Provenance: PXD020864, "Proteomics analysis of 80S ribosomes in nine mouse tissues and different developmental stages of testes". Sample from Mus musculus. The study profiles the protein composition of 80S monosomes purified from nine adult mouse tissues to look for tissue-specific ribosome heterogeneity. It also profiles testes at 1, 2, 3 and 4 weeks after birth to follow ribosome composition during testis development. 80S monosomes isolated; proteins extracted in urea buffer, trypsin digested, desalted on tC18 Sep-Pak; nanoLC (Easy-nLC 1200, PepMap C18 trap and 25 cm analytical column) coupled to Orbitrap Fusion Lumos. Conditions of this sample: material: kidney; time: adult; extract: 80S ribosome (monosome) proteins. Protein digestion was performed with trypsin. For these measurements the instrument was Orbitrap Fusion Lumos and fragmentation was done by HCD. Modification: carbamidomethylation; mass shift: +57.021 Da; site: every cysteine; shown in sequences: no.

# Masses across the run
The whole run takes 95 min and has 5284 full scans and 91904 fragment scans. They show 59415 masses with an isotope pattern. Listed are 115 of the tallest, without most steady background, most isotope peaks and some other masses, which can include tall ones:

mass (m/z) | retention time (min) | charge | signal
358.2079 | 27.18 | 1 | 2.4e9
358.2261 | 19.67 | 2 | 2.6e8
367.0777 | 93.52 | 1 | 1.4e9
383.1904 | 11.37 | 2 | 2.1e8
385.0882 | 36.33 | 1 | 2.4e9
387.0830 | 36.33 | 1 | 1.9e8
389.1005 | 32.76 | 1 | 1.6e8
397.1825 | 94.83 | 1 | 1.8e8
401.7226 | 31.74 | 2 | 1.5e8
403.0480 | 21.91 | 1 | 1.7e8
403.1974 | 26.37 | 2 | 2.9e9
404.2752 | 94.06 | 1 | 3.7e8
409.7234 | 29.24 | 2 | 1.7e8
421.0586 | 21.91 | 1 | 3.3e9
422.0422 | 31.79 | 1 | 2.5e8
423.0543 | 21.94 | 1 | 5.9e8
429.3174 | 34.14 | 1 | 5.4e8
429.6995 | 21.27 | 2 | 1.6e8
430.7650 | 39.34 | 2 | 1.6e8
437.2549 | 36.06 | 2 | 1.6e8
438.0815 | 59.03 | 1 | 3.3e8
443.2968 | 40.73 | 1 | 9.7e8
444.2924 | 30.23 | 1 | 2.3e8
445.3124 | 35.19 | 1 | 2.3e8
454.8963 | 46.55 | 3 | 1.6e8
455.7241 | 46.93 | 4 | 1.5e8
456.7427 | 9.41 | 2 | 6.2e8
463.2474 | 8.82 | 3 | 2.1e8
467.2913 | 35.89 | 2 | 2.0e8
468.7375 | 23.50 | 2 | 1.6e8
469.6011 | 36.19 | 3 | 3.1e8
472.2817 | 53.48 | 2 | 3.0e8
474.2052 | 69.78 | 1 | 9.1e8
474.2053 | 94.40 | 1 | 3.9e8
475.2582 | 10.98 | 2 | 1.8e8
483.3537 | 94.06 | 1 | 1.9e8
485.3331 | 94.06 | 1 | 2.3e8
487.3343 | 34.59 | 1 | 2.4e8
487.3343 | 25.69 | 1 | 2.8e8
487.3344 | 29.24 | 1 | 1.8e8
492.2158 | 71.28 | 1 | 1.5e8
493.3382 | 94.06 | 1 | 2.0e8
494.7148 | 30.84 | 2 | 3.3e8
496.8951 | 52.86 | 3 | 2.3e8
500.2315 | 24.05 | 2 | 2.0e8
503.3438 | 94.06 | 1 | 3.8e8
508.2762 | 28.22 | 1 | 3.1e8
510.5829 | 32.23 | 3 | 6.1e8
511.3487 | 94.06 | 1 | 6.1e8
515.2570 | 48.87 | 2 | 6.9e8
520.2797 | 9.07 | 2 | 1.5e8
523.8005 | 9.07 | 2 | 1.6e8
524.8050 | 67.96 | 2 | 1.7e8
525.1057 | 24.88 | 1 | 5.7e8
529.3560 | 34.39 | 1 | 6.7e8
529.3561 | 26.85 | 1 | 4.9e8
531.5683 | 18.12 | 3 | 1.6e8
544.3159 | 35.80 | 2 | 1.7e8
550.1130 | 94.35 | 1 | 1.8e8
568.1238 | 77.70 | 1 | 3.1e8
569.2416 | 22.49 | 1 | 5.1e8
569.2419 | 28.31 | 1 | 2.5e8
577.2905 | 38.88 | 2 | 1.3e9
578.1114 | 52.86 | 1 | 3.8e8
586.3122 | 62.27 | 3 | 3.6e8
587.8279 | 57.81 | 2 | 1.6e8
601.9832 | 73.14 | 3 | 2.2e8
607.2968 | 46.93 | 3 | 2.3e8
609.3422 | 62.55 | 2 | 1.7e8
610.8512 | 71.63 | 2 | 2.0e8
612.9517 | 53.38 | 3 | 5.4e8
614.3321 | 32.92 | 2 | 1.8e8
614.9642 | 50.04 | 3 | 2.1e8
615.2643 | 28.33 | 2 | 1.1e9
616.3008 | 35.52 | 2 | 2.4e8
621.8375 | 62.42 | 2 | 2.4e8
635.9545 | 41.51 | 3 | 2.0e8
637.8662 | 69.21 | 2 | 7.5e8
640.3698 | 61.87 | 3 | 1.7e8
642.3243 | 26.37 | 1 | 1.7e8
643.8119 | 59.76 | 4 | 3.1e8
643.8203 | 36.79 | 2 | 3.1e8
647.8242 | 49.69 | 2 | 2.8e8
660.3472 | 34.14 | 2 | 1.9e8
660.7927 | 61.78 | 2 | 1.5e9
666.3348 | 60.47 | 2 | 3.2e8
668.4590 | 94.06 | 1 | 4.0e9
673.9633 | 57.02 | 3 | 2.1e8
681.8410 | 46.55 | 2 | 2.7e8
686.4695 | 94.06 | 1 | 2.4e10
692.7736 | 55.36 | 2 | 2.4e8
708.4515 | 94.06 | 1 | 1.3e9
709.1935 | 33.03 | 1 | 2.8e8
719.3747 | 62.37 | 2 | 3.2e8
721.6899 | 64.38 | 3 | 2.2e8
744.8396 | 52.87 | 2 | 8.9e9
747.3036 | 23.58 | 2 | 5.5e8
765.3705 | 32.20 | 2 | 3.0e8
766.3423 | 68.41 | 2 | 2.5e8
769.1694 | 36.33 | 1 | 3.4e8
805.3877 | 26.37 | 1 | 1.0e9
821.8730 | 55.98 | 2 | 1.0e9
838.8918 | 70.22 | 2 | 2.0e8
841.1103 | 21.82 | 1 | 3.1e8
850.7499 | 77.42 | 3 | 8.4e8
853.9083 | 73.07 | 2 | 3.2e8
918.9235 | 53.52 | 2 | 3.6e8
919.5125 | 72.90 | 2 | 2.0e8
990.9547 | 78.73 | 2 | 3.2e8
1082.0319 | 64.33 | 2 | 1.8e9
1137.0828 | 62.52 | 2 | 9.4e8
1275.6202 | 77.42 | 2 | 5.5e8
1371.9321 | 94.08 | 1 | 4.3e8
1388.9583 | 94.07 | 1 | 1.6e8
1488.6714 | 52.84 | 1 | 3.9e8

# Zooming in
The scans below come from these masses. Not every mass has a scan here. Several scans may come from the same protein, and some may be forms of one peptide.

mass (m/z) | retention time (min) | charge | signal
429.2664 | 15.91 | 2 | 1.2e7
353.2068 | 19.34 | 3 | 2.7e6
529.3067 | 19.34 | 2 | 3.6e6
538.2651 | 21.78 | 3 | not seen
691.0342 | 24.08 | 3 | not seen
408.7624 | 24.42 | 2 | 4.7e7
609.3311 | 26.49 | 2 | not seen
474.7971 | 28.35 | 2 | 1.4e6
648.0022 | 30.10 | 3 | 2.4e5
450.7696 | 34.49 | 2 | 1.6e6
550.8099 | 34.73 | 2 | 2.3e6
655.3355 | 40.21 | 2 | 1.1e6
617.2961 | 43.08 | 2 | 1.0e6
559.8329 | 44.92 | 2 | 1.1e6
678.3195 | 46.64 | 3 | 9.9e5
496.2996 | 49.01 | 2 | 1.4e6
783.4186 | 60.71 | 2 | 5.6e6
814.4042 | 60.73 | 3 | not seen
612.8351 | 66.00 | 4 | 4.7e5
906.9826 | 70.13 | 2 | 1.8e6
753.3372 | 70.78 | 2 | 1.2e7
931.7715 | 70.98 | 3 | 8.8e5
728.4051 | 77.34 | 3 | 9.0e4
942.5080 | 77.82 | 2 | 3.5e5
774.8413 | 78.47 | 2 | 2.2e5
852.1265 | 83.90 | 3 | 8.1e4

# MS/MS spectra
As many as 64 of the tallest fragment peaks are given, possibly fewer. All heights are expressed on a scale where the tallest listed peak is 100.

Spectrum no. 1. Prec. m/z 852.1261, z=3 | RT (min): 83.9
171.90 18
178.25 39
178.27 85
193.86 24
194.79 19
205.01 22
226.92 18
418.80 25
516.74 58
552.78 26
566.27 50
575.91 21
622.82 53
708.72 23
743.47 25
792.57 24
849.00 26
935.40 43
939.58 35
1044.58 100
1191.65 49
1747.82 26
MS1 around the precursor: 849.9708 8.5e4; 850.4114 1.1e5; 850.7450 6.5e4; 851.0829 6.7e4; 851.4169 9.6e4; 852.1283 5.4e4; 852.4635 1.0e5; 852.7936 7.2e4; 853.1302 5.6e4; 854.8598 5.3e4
ID: (carb)-AWRHPDEPVLLEEPVVLALAEK
How sure: speculative
Other candidates: none found
Source protein: Aldo-keto reductase family 1 member A1 (Akr1a1, Q9JII6), if the peptide is right
Matched peaks: 516.74 is b8^2, 566.27 is b9^2, 622.82 is b10^2, 743.47 is y7, 935.40 is b7, 939.58 is y9

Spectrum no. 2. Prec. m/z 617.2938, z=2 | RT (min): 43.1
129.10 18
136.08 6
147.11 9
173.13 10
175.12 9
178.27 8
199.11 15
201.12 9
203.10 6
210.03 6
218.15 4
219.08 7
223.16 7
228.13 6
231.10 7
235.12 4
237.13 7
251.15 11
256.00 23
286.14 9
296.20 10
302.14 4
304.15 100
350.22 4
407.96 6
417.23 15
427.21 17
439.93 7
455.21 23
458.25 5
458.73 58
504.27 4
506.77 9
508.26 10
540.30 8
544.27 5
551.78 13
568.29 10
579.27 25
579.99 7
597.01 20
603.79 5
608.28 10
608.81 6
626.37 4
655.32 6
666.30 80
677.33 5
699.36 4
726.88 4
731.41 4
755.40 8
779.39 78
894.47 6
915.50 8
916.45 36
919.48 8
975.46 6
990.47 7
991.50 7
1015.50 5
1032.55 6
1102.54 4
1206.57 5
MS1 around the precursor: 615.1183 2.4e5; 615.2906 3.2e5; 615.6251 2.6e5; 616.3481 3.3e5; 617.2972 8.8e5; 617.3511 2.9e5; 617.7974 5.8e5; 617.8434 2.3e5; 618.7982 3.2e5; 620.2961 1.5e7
ID: MSVHLSPCFR
How sure: firm
Other candidates: none found
Source protein: Small ribosomal subunit protein uS17 (Rps11, P62281)
Matched peaks: 173.13 is int(LS-CO), 175.12 is y1, 201.12 is int(LS), 219.08 is b2, 223.16 is int(HL-CO), 237.13 is int(VH), 251.15 is int(HL), 350.22 is int(VHL), 427.21 is a4, 455.21 is b4, 458.73 is y7^2, 508.26 is y8^2, 540.30 is a5, 551.78 is y9^2, 568.29 is b5, 579.27 is y4, 655.32 is b6, 666.30 is y5, 779.39 is y6, 916.45 is y7, 1015.50 is y8, 1102.54 is y9

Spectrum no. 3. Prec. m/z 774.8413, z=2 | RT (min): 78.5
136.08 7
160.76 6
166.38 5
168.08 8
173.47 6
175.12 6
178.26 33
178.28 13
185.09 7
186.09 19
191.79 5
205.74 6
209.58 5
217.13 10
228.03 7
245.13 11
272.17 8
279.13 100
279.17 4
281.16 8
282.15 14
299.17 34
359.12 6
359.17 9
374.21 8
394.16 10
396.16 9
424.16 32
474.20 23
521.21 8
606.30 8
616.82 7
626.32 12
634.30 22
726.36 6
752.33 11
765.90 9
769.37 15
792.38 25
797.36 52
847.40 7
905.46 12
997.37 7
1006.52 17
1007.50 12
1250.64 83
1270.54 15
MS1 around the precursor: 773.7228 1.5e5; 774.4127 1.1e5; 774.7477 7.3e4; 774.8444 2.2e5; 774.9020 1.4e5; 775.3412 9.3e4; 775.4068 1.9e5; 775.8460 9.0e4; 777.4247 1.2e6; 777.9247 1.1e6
ID: (carb)-DAGHPLYPFNDPY
How sure: fair
Other candidates: none found
Source protein: Aldo-keto reductase family 1 member A1 (Akr1a1, Q9JII6), if the peptide is right
Matched peaks: 136.08 is immonium Y, 279.13 is y2, 359.17 is int(PFN), 374.21 is int(PLY), 394.16 is y3, 396.16 is a4, 424.16 is b4, 474.20 is int(PFND), 521.21 is b5, 606.30 is a6, 634.30 is b6, 752.33 is y6, 769.37 is a7, 797.36 is b7, 1270.54 is b11

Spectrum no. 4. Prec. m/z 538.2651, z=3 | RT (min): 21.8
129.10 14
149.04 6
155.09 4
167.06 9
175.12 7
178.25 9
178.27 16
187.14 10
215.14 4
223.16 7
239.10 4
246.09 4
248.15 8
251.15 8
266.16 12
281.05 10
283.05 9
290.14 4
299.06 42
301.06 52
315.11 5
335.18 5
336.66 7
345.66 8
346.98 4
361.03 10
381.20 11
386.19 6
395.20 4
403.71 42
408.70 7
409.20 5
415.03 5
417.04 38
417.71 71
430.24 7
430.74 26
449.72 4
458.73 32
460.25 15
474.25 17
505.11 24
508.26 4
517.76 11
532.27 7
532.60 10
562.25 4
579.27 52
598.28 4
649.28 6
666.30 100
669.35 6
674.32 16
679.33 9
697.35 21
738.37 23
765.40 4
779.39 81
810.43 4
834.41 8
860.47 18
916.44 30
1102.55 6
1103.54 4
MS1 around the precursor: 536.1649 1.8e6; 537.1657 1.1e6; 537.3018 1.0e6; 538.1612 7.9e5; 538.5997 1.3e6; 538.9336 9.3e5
Relative to scan 2, this peptide measures about 379.20 Da heavier. Recurring here: scan 2's y1, y4, y5, y6, y7, y7^2, y8^2 and y9. Shifted by that mass: scan 2's b2 to 598.28 (b5 here), b4 to 834.41 (b7 here).
ID: HKNMSVHLSPCFR
How sure: firm
Other candidates: none found
Source protein: Small ribosomal subunit protein uS17 (Rps11, P62281)
Matched peaks: 175.12 is y1, 223.16 is int(HL-CO), 246.09 is int(NM), 248.15 is b2-H2O, 251.15 is int(HL), 266.16 is b2, 290.14 is y4^2, 408.70 is b7-H2O^2, 417.71 is b7^2, 449.72 is y7-H2O^2, 458.73 is y7^2, 474.25 is b8^2, 508.26 is y8^2, 517.76 is b9^2, 532.27 is prec-H2O^3, 532.60 is prec-NH3^3, 562.25 is y4-NH3, 579.27 is y4, 598.28 is b5, 649.28 is y5-NH3, 666.30 is y5, 669.35 is a6, 674.32 is y11^2, 679.33 is b6-H2O, 697.35 is b6, 738.37 is y12^2, 779.39 is y6, 834.41 is b7, 916.44 is y7, 1102.55 is y9

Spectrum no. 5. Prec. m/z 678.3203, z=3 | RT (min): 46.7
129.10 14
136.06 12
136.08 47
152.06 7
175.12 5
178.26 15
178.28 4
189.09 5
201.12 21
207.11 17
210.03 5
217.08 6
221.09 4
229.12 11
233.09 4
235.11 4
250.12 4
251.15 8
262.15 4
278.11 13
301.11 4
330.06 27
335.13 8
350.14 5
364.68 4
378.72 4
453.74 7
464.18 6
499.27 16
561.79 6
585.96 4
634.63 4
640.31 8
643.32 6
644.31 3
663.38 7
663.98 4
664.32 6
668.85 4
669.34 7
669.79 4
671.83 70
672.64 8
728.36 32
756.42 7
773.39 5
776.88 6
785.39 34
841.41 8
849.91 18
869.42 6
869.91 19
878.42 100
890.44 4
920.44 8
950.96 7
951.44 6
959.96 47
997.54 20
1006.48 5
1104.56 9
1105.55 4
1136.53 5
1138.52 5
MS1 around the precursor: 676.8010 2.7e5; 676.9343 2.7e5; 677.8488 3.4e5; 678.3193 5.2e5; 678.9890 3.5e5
ID: (carb)-AYGENIGYSEKDRFQGR
How sure: good
Other candidates: none found
Source protein: Sodium/potassium-transporting ATPase subunit beta-1 (Atp1b1, P14094)
Matched peaks: 136.08 is immonium Y, 175.12 is y1, 189.09 is int(SE-CO), 217.08 is int(SE), 221.09 is int(YG), 250.12 is a2, 278.11 is b2, 301.11 is int(GEN), 335.13 is b3, 350.14 is int(YGE), 453.74 is y7^2, 464.18 is b4, 561.79 is y9^2, 640.31 is y16^3, 643.32 is y10^2, 671.83 is y11^2, 672.64 is prec-NH3^3, 728.36 is y12^2, 776.88 is y13-NH3^2, 785.39 is y13^2, 841.41 is y14-NH3^2, 849.91 is y14^2, 869.42 is y15-H2O^2, 869.91 is y15-NH3^2, 878.42 is y15^2, 951.44 is y16-NH3^2, 959.96 is y16^2, 1104.56 is y9-H2O

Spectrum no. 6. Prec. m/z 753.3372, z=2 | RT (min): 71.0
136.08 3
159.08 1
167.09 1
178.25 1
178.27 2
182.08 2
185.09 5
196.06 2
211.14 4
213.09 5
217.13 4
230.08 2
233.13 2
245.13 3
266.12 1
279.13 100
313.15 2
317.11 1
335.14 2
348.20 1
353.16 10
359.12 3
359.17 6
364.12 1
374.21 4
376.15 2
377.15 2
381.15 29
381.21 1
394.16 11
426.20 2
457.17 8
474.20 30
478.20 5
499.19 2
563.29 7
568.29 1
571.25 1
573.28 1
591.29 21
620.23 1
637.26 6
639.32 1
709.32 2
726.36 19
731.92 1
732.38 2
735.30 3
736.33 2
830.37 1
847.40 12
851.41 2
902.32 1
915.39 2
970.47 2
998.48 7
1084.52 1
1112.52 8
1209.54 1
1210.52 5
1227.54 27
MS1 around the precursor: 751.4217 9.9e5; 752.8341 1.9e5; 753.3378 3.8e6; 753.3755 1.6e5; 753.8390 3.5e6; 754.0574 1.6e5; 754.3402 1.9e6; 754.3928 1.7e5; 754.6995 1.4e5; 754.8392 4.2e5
ID: DAGHPLYPFNDPY
How sure: firm
Other candidates: none found
Source protein: Aldo-keto reductase family 1 member A1 (Akr1a1, Q9JII6)
Matched peaks: 136.08 is immonium Y, 159.08 is a2, 182.08 is y1, 185.09 is int(DP-CO), 211.14 is int(PL), 213.09 is int(DP), 217.13 is int(PF-CO), 230.08 is int(ND), 245.13 is int(PF), 266.12 is int(AGH), 279.13 is y2, 348.20 is int(HPL), 353.16 is a4, 359.17 is int(PFN), 374.21 is int(PLY), 376.15 is y3-H2O, 377.15 is int(FND), 381.15 is b4, 394.16 is y3, 426.20 is b8^2, 474.20 is int(PFND), 478.20 is b5, 563.29 is a6, 571.25 is int(PFNDP), 573.28 is b6-H2O, 591.29 is b6, 637.26 is y5-H2O, 732.38 is int(PLYPFN), 735.30 is y6-NH3, 851.41 is b8, 915.39 is y7, 970.47 is a9, 998.48 is b9, 1084.52 is a10, 1112.52 is b10, 1209.54 is b11-H2O, 1210.52 is b11-NH3, 1227.54 is b11

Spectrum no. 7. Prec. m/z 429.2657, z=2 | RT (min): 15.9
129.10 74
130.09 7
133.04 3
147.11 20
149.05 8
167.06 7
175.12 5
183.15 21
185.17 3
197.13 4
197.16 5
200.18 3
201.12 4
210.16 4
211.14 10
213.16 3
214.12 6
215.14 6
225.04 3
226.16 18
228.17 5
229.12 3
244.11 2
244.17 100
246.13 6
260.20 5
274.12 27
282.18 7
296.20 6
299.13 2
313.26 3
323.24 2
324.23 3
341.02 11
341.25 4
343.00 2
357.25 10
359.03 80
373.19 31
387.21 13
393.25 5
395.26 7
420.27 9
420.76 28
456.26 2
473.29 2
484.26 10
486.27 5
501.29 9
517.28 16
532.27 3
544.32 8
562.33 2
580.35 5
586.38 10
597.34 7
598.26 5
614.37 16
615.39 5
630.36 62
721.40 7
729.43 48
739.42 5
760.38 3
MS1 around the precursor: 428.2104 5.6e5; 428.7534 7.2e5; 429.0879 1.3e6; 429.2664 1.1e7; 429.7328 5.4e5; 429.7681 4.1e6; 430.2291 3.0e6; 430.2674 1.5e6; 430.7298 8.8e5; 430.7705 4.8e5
ID: KVICIPK
How sure: firm
Other candidates: none found
Source protein: Aldo-keto reductase family 1 member A1 (Akr1a1, Q9JII6)
Matched peaks: 129.10 is y1-H2O, 130.09 is y1-NH3, 133.04 is immonium C(cam), 147.11 is y1, 185.17 is int(VI-CO), 200.18 is a2, 210.16 is b2-H2O, 211.14 is b2-NH3, 213.16 is int(VI), 226.16 is y2-H2O, 228.17 is b2, 244.17 is y2, 246.13 is int(IC-CO), 274.12 is int(IC), 313.26 is a3, 323.24 is b3-H2O, 324.23 is b3-NH3, 341.25 is b3, 357.25 is y3, 373.19 is int(VIC), 387.21 is int(ICI), 420.76 is prec-NH3^2, 473.29 is a4, 484.26 is b4-NH3, 486.27 is int(VICI), 501.29 is b4, 517.28 is y4, 586.38 is a5, 597.34 is b5-NH3, 614.37 is b5, 630.36 is y5, 729.43 is y6

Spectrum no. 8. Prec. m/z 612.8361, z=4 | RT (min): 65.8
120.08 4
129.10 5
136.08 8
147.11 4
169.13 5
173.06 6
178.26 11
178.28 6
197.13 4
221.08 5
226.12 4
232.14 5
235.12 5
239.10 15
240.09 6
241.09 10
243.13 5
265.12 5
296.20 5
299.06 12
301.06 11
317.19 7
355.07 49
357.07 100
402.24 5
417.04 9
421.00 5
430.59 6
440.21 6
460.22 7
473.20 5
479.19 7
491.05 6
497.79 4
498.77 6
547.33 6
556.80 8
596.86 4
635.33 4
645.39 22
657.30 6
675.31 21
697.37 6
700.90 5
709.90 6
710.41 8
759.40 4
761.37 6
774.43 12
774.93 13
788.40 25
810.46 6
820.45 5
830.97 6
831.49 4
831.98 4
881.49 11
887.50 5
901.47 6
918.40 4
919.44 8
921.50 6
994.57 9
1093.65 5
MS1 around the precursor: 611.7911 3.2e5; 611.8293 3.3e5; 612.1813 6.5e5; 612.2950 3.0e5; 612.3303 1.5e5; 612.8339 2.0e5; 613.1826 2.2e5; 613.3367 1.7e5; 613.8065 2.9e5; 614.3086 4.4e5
ID: HPDEPVLLEEPVVLALAEKHGR
How sure: firm
Other candidates: none found
Source protein: Aldo-keto reductase family 1 member A1 (Akr1a1, Q9JII6)
Matched peaks: 232.14 is y2, 235.12 is b2, 240.09 is b4^2, 296.20 is int(PVV), 430.59 is y12^3, 479.19 is b4, 497.79 is y9^2, 547.33 is y10^2, 596.86 is y11^2, 645.39 is y12^2, 657.30 is b6-H2O, 675.31 is b6, 697.37 is y6, 700.90 is y13-H2O^2, 709.90 is y13^2, 710.41 is y13^2+i, 774.43 is y14^2, 774.93 is y14^2+i, 788.40 is b7, 810.46 is y7, 830.97 is y15^2, 881.49 is y8, 887.50 is y16^2, 901.47 is b8, 994.57 is y9, 1093.65 is y10

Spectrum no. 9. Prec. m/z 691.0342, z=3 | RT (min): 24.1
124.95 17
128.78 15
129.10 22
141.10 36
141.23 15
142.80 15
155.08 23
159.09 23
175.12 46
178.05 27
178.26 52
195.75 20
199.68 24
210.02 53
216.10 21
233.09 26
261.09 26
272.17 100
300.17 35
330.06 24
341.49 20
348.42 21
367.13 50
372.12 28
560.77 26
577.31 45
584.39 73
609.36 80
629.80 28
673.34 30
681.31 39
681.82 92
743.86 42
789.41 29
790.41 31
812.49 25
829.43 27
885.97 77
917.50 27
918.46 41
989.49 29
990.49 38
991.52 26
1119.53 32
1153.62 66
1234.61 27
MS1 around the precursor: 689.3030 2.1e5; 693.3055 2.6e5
ID: LWNTKHHPEDVEPALRK at M+1
How sure: good
Other candidates: none found
Source protein: Aldo-keto reductase family 1 member A1 (Akr1a1, Q9JII6)
Matched peaks: 129.10 is y1-H2O, 159.09 is immonium W, 272.17 is a2, 300.17 is b2, 577.31 is y10^2, 584.39 is y5, 629.80 is b10^2, 743.86 is b12^2, 812.49 is y7, 885.97 is y15^2, 1153.62 is y10

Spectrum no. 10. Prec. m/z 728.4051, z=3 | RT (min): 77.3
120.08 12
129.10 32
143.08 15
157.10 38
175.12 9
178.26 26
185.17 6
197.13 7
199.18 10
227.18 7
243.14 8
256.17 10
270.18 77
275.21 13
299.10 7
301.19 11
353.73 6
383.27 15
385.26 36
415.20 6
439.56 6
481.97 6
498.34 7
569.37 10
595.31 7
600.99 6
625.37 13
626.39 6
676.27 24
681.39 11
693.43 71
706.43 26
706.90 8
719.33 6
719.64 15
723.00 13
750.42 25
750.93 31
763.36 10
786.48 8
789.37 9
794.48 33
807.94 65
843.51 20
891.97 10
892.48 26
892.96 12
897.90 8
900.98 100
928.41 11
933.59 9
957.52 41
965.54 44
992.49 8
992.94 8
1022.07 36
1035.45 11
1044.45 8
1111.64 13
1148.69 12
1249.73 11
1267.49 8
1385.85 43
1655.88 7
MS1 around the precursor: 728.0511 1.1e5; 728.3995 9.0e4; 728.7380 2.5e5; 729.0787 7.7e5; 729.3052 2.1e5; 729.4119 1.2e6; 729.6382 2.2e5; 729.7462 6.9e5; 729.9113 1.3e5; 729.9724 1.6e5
ID: (carb)-LIIWDSYTTNKVHAIPLR
How sure: good
Other candidates: none found
Source protein: Guanine nucleotide-binding protein G(I)/G(S)/G(T) subunit beta-2 (Gnb2, P62880) (or a close relative)
Matched peaks: 129.10 is a1, 157.10 is b1, 175.12 is y1, 199.18 is int(II-CO), 227.18 is int(II), 270.18 is b2, 353.73 is y6^2, 383.27 is b3, 385.26 is y3, 415.20 is int(IWD), 498.34 is y4, 569.37 is y5, 625.37 is y11^2, 706.43 is y6, 706.90 is y12^2, 750.42 is y13^2, 750.93 is y13^2+i, 807.94 is y14^2, 891.97 is y15-H2O^2, 900.98 is y15^2, 933.59 is y8, 957.52 is y16^2, 1148.69 is y10, 1249.73 is y11

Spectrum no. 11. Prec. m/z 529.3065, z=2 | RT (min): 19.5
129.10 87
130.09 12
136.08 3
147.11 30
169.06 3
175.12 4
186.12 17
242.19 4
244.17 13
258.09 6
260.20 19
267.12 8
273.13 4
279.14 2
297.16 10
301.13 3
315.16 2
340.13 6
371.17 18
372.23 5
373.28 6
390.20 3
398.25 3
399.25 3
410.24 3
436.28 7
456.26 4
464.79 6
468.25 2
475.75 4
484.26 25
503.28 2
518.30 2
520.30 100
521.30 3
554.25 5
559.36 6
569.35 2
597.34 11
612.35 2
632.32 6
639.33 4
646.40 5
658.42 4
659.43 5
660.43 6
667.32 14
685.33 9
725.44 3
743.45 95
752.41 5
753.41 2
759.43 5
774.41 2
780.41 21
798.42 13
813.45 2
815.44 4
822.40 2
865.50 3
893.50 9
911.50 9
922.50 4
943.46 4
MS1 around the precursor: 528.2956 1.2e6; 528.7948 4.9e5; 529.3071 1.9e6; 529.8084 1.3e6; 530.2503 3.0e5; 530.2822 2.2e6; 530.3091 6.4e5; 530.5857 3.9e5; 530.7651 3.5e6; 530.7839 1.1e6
ID: EGKPCIIIK
How sure: firm
Other candidates: none found
Source protein: Sodium/potassium-transporting ATPase subunit beta-1 (Atp1b1, P14094)
Matched peaks: 129.10 is y1-H2O, 130.09 is y1-NH3, 147.11 is y1, 169.06 is b2-H2O, 186.12 is int(GK), 242.19 is y2-H2O, 258.09 is int(PC), 260.20 is y2, 297.16 is b3-H2O, 315.16 is b3, 371.17 is int(PCI), 372.23 is y6^2, 373.28 is y3, 436.28 is y7^2, 456.26 is b8^2, 464.79 is y8^2, 484.26 is int(PCII), 520.30 is prec-H2O^2, 554.25 is b5-H2O, 597.34 is int(PCIII), 646.40 is y5, 667.32 is b6-H2O, 685.33 is b6, 743.45 is y6, 780.41 is b7-H2O, 798.42 is b7, 893.50 is b8-H2O, 911.50 is b8

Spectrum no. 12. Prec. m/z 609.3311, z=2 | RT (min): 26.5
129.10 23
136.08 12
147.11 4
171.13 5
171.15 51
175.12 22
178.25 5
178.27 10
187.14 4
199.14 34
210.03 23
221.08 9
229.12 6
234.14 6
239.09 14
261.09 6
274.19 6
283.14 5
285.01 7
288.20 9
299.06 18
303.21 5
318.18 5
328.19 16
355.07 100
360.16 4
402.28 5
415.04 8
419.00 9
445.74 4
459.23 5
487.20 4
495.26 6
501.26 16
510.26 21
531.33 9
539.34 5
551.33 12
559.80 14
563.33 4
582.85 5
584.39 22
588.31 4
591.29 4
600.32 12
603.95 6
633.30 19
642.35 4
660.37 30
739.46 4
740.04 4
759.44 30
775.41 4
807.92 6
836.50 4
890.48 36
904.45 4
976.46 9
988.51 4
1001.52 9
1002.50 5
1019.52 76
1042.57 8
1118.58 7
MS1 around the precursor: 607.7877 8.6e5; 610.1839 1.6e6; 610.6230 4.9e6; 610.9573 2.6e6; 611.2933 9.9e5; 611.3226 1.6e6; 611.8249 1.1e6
ID: VVEMVEEKVR
How sure: firm
Other candidates: none found
Source protein: La-related protein 1 (Larp1, Q6ZQ58)
Matched peaks: 171.15 is a2, 175.12 is y1, 199.14 is b2, 229.12 is int(VE), 261.09 is int(EM), 274.19 is y2, 328.19 is b3, 360.16 is int(VEM), 402.28 is y3, 445.74 is y7^2, 459.23 is b4, 501.26 is y8-H2O^2, 510.26 is y8^2, 531.33 is y4, 559.80 is y9^2, 600.32 is prec-H2O^2, 660.37 is y5, 759.44 is y6, 890.48 is y7, 1001.52 is y8-H2O, 1002.50 is y8-NH3, 1019.52 is y8, 1118.58 is y9

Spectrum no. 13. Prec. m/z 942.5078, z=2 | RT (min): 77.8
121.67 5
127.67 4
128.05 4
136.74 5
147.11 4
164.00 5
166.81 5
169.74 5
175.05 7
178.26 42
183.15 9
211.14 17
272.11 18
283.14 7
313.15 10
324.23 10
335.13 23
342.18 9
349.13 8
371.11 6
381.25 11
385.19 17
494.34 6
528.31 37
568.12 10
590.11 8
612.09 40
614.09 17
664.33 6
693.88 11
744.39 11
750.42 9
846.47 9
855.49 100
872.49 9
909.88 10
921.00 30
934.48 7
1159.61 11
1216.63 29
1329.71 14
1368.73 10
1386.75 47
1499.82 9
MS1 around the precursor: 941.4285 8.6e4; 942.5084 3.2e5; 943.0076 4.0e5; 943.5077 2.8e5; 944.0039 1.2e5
ID: (carb)-MPLIGLGTWKSEPGQVK
How sure: good
Other candidates: none found
Source protein: Aldo-keto reductase family 1 member A1 (Akr1a1, Q9JII6)
Matched peaks: 147.11 is y1, 175.05 is b1, 183.15 is int(PL-CO), 211.14 is int(PL), 272.11 is b2, 283.14 is int(PGQ), 324.23 is int(PLI), 381.25 is int(PLIG), 385.19 is b3, 528.31 is y5, 693.88 is y13^2, 744.39 is y7, 750.42 is y14^2, 846.47 is y16-H2O^2, 855.49 is y16^2, 872.49 is y8, 1159.61 is y10, 1216.63 is y11, 1329.71 is y12, 1368.73 is y13-H2O, 1386.75 is y13, 1499.82 is y14

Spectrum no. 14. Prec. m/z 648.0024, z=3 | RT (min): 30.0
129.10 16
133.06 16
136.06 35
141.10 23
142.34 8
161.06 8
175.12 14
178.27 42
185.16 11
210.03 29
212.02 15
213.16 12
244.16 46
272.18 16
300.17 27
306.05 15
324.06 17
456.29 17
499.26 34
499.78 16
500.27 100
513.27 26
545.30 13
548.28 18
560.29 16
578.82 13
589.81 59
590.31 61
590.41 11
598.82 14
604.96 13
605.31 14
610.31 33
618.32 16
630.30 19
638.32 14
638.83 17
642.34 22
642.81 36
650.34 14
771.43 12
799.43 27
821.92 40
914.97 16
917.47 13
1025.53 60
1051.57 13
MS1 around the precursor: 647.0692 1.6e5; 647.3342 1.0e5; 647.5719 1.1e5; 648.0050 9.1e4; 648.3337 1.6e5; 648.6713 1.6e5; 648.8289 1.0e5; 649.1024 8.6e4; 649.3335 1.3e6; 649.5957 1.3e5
ID: LWNTKHHPEDVEPALR
How sure: good
Other candidates: none found
Source protein: Aldo-keto reductase family 1 member A1 (Akr1a1, Q9JII6)
Matched peaks: 175.12 is y1, 272.18 is a2, 300.17 is b2, 456.29 is y4, 499.26 is b8-NH3^2, 513.27 is y9^2, 548.28 is y14^3, 610.31 is y15^3, 650.34 is y11^2, 799.43 is y7, 821.92 is y14^2, 914.97 is y15^2, 917.47 is b7, 1025.53 is y9

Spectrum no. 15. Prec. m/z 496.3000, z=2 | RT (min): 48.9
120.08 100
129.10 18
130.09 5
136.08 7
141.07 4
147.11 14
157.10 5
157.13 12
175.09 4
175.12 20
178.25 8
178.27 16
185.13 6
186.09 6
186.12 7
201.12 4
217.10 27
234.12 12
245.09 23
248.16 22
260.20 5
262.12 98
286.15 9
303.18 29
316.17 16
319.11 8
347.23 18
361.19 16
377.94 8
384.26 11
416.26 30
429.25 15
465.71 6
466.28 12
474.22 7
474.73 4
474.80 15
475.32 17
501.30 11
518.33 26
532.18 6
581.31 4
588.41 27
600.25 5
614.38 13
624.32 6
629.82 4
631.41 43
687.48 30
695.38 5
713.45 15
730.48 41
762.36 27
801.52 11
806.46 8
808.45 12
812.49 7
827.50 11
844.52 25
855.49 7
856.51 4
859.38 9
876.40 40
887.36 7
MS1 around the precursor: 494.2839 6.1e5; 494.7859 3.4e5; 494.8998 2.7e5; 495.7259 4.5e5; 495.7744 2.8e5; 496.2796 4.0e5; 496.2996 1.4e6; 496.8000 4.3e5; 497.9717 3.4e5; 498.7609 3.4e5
ID: FNVLK(carb)VTK
How sure: good
Other candidates: none found
Source protein: Small ribosomal subunit protein uS17 (Rps11, P62281)
Matched peaks: 120.08 is immonium F, 129.10 is y1-H2O, 130.09 is y1-NH3, 147.11 is y1, 201.12 is int(VT), 234.12 is a2, 245.09 is b2-NH3, 248.16 is y2, 262.12 is b2, 347.23 is y3, 361.19 is b3, 384.26 is int(VLK(carb)), 501.30 is y4-NH3, 518.33 is y4, 614.38 is y5-NH3, 631.41 is y5, 713.45 is y6-NH3, 730.48 is y6, 827.50 is y7-NH3, 844.52 is y7

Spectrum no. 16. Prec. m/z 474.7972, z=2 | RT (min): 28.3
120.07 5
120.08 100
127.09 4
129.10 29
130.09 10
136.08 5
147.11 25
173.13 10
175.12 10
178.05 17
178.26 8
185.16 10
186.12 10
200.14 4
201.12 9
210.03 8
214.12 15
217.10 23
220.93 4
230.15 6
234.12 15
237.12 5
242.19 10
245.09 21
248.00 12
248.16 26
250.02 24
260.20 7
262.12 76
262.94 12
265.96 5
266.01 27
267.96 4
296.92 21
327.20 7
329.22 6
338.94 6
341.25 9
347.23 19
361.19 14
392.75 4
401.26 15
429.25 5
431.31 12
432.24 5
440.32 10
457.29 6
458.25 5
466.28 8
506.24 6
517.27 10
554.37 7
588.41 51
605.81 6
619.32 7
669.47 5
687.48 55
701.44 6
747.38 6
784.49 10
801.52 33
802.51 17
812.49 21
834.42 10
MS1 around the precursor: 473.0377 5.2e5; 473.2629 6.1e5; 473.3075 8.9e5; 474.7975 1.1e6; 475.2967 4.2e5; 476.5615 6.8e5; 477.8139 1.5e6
Compared with scan 15, the neutral mass is about 43.01 Da lighter. Shared peaks include scan 15's b2, b3, y1, y2 and y3. Moved by the same mass: that scan's y5 to 588.41, y6 to 687.48, y7 to 801.52.
ID: FNVLKVTK
How sure: firm
Other candidates: none found
Source protein: Small ribosomal subunit protein uS17 (Rps11, P62281)
Matched peaks: 120.08 is immonium F, 129.10 is y1-H2O, 130.09 is y1-NH3, 147.11 is y1, 186.12 is int(NV-CO), 214.12 is int(NV), 230.15 is y2-H2O, 234.12 is a2, 242.19 is int(LK), 245.09 is b2-NH3, 248.16 is y2, 262.12 is b2, 327.20 is int(NVL), 329.22 is y3-H2O, 341.25 is int(VLK), 347.23 is y3, 361.19 is b3, 392.75 is y7-NH3^2, 401.26 is y7^2, 440.32 is int(VLKV), 466.28 is prec-NH3^2, 588.41 is y5, 669.47 is y6-H2O, 687.48 is y6, 701.44 is b6, 784.49 is y7-NH3, 801.52 is y7
Looks chimeric with: ISQLEMAR, 2+, precursor 474.25. Ions: 175.12 is y1, 201.12 is b2, 506.24 is y4, 619.32 is y5, 747.38 is y6, 834.42 is y7

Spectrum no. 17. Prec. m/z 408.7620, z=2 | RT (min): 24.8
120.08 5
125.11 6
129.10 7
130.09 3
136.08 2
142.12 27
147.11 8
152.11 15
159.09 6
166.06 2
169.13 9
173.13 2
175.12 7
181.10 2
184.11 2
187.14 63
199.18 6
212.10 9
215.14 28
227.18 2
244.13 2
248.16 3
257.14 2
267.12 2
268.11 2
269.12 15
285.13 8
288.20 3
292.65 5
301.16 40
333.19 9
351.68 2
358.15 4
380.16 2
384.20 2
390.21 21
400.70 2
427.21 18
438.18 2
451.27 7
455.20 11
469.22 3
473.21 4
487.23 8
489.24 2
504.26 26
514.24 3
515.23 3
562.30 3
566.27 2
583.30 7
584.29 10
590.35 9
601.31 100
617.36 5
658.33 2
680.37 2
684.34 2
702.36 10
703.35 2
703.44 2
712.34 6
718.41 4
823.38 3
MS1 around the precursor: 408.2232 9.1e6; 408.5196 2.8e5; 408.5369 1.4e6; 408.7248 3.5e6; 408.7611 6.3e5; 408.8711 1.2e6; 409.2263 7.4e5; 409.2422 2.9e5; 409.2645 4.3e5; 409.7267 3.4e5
ID: ILSGVVTK
How sure: fair
Other candidates: LLSEVKK (speculative)
Source protein: Small ribosomal subunit protein uS17 (Rps11, P62281), if the peptide is right
Matched peaks (first sequence): 129.10 is y1-H2O, 130.09 is y1-NH3, 147.11 is y1, 199.18 is a2, 215.14 is y4-NH3^2, 227.18 is b2, 248.16 is y2, 590.35 is y6
Looks chimeric with: LTPNGWK, 2+, precursor 408.22. Ions: 333.19 is y2, 390.21 is y3, 504.26 is y4, 601.31 is y5, 702.36 is y6

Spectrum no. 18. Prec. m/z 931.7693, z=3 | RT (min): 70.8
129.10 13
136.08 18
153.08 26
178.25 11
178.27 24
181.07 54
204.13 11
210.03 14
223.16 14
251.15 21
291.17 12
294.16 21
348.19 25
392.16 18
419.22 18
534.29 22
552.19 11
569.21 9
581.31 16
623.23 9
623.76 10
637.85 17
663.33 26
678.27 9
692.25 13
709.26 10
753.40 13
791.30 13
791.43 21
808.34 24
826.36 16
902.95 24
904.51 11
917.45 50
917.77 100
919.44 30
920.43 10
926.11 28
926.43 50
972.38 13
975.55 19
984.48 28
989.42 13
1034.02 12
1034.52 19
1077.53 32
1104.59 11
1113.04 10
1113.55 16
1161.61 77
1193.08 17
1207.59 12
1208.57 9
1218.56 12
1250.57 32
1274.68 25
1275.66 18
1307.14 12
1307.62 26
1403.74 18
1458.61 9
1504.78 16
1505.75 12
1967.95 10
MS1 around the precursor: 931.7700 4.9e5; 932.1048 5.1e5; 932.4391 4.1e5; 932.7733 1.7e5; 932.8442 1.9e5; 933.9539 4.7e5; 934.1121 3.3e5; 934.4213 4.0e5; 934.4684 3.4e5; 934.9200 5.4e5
ID: (carb)-HIDCASVYGNETEIGEALKESVGSGK
How sure: good
Other candidates: none found
Source protein: Aldo-keto reductase family 1 member A1 (Akr1a1, Q9JII6)
Matched peaks: 129.10 is y1-H2O, 136.08 is immonium Y, 153.08 is a1, 181.07 is b1, 204.13 is y2, 291.17 is y3, 294.16 is b2, 348.19 is y4, 534.29 is y6, 569.21 is b4, 581.31 is y12^2, 637.85 is y13^2, 663.33 is y7, 709.26 is b6-H2O, 791.43 is y8, 808.34 is b7-H2O, 826.36 is b7, 902.95 is y18^2, 904.51 is y9, 926.11 is prec-NH3^3, 975.55 is y10, 984.48 is y19^2, 989.42 is b8, 1034.02 is y20^2, 1034.52 is y20^2+i, 1077.53 is y21^2, 1104.59 is y11, 1113.04 is y22^2, 1113.55 is y22^2+i, 1161.61 is y12, 1193.08 is y23^2, 1250.57 is y24^2, 1274.68 is y13, 1307.14 is y25^2, 1403.74 is y14, 1504.78 is y15, 1967.95 is y19

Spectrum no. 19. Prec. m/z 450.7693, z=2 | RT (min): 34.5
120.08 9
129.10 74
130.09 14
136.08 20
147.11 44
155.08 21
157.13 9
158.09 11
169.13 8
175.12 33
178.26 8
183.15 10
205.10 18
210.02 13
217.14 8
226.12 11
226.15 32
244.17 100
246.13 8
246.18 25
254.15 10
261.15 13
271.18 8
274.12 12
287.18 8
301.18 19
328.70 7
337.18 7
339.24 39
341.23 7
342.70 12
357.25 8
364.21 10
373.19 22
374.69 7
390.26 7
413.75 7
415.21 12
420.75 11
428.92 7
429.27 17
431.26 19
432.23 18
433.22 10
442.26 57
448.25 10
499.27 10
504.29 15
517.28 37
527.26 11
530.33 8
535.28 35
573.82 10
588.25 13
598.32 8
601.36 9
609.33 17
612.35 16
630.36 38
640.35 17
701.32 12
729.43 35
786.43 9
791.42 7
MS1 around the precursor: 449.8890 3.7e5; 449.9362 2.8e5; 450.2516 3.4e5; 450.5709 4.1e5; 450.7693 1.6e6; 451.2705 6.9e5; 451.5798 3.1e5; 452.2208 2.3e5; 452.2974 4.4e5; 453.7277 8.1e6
Against scan 7, this peptide measures about 43.01 Da heavier. The peaks in common include scan 7's y1, y2, y3, y4, y5 and y6. Moved by the same mass: that scan's b2 to 271.18.
ID: (carb)-KVICIPK
How sure: good
Other candidates: K(carb)VICIPK (speculative)
Source protein: Aldo-keto reductase family 1 member A1 (Akr1a1, Q9JII6)
Matched peaks (first sequence): 129.10 is y1-H2O, 130.09 is y1-NH3, 147.11 is y1, 226.15 is y2-H2O, 244.17 is y2, 254.15 is b2-NH3, 271.18 is b2, 339.24 is y3-H2O, 357.25 is y3, 373.19 is int(VIC), 442.26 is prec-NH3^2, 499.27 is y4-H2O, 517.28 is y4, 527.26 is b4-NH3, 630.36 is y5, 640.35 is b5-NH3, 729.43 is y6

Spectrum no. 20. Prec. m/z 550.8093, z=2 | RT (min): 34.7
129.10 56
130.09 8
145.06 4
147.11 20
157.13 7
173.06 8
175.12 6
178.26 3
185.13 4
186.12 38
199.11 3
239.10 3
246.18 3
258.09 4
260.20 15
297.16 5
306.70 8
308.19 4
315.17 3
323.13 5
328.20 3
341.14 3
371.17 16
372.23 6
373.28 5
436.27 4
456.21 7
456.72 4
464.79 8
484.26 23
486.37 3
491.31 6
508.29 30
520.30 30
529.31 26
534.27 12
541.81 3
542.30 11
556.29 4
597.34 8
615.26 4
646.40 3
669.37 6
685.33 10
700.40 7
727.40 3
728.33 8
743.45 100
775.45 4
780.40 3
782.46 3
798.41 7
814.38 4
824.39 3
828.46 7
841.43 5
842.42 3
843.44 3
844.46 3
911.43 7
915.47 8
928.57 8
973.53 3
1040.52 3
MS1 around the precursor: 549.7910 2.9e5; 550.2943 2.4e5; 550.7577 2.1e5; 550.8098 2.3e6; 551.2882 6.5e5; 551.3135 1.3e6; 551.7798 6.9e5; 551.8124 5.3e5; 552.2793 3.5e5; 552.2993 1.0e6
Relative to scan 11, the neutral mass is about 43.01 Da heavier. The peaks in common include that scan's y1, y2, y3, y5, y6, y6^2, y7^2 and y8^2. Shifted by that mass: that scan's b7 to 841.43.
ID: (carb)-EGKPCIIIK
How sure: good
Other candidates: none found
Source protein: Sodium/potassium-transporting ATPase subunit beta-1 (Atp1b1, P14094)
Matched peaks: 129.10 is y1-H2O, 130.09 is y1-NH3, 145.06 is a1, 147.11 is y1, 173.06 is b1, 260.20 is y2, 341.14 is b3-NH3, 371.17 is int(PCI), 372.23 is y6^2, 373.28 is y3, 436.27 is y7^2, 464.79 is y8^2, 484.26 is int(PCII), 486.37 is y4, 541.81 is prec-H2O^2, 542.30 is prec-NH3^2, 597.34 is int(PCIII), 615.26 is b5, 646.40 is y5, 743.45 is y6, 824.39 is b7-NH3, 841.43 is b7, 928.57 is y8

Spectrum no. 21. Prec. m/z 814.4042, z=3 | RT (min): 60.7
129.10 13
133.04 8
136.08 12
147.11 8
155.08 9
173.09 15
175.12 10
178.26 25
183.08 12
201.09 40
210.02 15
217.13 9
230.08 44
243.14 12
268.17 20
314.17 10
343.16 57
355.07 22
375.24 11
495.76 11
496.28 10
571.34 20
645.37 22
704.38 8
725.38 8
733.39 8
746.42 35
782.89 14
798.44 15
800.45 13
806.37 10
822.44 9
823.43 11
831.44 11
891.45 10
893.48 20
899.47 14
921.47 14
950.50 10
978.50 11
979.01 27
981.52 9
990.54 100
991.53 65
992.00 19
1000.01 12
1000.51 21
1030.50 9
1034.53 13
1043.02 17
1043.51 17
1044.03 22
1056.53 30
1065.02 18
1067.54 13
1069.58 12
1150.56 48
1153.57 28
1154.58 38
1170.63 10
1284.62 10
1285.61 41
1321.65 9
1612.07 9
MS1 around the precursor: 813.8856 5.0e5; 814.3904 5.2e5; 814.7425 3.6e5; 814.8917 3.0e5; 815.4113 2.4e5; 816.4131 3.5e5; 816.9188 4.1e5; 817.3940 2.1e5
ID: EAIEGTYIDKK(carb)CPFTGNVSIR
How sure: fair
Other candidates: EAIEGTYIDK(carb)KCPFTGNVSIR (speculative)
Source protein: Small ribosomal subunit protein uS17 (Rps11, P62281)
Matched peaks (first sequence): 133.04 is immonium C(cam), 136.08 is immonium Y, 173.09 is a2, 175.12 is y1, 183.08 is b2-H2O, 201.09 is b2, 314.17 is b3, 375.24 is y3, 645.37 is y6, 725.38 is y12^2, 746.42 is y7, 782.89 is y13^2, 893.48 is y8, 990.54 is y9, 1000.01 is y17^2, 1000.51 is y17^2+i, 1150.56 is y10, 1321.65 is y11

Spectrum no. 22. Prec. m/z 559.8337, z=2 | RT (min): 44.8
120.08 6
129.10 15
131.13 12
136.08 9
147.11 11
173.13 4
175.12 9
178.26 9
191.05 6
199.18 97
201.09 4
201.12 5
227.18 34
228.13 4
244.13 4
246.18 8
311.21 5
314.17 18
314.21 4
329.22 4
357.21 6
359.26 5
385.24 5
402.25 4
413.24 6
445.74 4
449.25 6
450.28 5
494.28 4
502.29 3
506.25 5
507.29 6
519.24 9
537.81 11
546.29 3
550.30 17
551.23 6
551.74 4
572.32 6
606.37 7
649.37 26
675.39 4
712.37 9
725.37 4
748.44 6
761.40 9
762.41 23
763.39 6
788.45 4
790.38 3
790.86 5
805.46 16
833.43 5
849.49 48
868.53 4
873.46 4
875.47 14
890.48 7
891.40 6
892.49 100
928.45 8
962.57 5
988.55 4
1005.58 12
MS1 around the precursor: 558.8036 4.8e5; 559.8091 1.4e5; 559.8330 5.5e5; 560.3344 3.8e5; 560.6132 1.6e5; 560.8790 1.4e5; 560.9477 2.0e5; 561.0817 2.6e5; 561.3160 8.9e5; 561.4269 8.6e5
ID: ILSGVVTK(carb)MK
How sure: good
Other candidates: none found
Source protein: Small ribosomal subunit protein uS17 (Rps11, P62281)
Matched peaks: 129.10 is y1-H2O, 147.11 is y1, 173.13 is int(LS-CO), 199.18 is a2, 201.12 is int(LS), 227.18 is b2, 314.21 is b3, 357.21 is int(LSGV), 449.25 is y3, 494.28 is y9-H2O^2, 550.30 is y4, 649.37 is y5, 748.44 is y6, 805.46 is y7, 875.47 is y8-NH3, 892.49 is y8, 988.55 is y9-NH3, 1005.58 is y9

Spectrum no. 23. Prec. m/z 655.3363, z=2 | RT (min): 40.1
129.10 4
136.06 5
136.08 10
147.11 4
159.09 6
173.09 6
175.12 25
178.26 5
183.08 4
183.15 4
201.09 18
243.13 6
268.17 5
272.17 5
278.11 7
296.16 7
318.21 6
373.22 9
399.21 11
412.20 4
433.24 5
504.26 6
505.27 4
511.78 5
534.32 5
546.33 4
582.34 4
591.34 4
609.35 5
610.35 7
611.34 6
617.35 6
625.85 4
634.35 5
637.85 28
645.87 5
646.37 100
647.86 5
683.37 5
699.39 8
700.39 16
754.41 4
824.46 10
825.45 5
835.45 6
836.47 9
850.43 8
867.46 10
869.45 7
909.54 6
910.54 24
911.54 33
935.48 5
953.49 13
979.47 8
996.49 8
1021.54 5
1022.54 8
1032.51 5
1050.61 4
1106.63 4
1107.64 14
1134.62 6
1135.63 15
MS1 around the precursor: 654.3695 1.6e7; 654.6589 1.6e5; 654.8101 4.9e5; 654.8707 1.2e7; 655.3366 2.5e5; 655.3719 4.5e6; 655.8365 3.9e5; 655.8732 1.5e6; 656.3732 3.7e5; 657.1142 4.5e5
ID: EAIEGTYIDK(carb)K
How sure: good
Other candidates: none found
Source protein: Small ribosomal subunit protein uS17 (Rps11, P62281)
Matched peaks: 129.10 is y1-H2O, 136.08 is immonium Y, 147.11 is y1, 173.09 is a2, 183.08 is b2-H2O, 201.09 is b2, 296.16 is b3-H2O, 318.21 is y2, 433.24 is y3, 546.33 is y4, 850.43 is y7-NH3, 867.46 is y7, 979.47 is y8-NH3, 996.49 is y8

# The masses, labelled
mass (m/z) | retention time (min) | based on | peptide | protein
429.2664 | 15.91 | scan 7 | KVICIPK | Akr1a1
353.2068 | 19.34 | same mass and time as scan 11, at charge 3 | EGKPCIIIK | Atp1b1
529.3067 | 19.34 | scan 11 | EGKPCIIIK | Atp1b1
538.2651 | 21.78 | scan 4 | HKNMSVHLSPCFR | Rps11
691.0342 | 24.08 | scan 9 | LWNTKHHPEDVEPALRK at M+1 | Akr1a1
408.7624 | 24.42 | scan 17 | ILSGVVTK (uncertain) | Rps11, if the peptide is right
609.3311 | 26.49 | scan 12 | VVEMVEEKVR | Larp1
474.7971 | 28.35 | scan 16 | FNVLKVTK | Rps11
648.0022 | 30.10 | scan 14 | LWNTKHHPEDVEPALR | Akr1a1
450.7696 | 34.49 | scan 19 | (carb)-KVICIPK (site uncertain) | Akr1a1
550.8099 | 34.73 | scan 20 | (carb)-EGKPCIIIK | Atp1b1
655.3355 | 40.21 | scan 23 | EAIEGTYIDK(carb)K | Rps11
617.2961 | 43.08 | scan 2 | MSVHLSPCFR | Rps11
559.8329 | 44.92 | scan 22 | ILSGVVTK(carb)MK | Rps11
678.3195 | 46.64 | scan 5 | (carb)-AYGENIGYSEKDRFQGR | Atp1b1
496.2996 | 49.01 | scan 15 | FNVLK(carb)VTK | Rps11
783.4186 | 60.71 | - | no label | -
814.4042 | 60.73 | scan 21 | EAIEGTYIDKK(carb)CPFTGNVSIR (site uncertain) | Rps11
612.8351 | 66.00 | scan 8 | HPDEPVLLEEPVVLALAEKHGR | Akr1a1
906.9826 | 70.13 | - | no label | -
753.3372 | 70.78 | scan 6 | DAGHPLYPFNDPY | Akr1a1
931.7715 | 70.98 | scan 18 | (carb)-HIDCASVYGNETEIGEALKESVGSGK | Akr1a1
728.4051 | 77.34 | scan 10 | (carb)-LIIWDSYTTNKVHAIPLR | Gnb2 (or a close relative)
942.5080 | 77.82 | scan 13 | (carb)-MPLIGLGTWKSEPGQVK | Akr1a1
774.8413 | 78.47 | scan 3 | (carb)-DAGHPLYPFNDPY (uncertain) | Akr1a1, if the peptide is right
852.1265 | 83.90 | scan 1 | (carb)-AWRHPDEPVLLEEPVVLALAEK (only a guess) | Akr1a1, if the peptide is right

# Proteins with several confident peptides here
- Scans 2, 4, 15, 16, 21, 22 and 23: 6 peptides of Small ribosomal subunit protein uS17 (Rps11, P62281). These scans cover residues 49-69, 72-81, 106-118 and 140-147 of its 158 residues. Scan 17 may belong here too.
- Scans 5, 11 and 20: 2 peptides of Sodium/potassium-transporting ATPase subunit beta-1 (Atp1b1, P14094). These scans cover residues 171-179 and 279-295 of its 304 residues.
- Scans 6, 7, 8, 9, 13, 14, 18 and 19: 7 peptides of Aldo-keto reductase family 1 member A1 (Akr1a1, Q9JII6). These scans cover residues 14-30, 43-68, 81-97, 222-243, 257-263 and 313-325 of its 325 residues. Scans 1 and 3 may belong here too.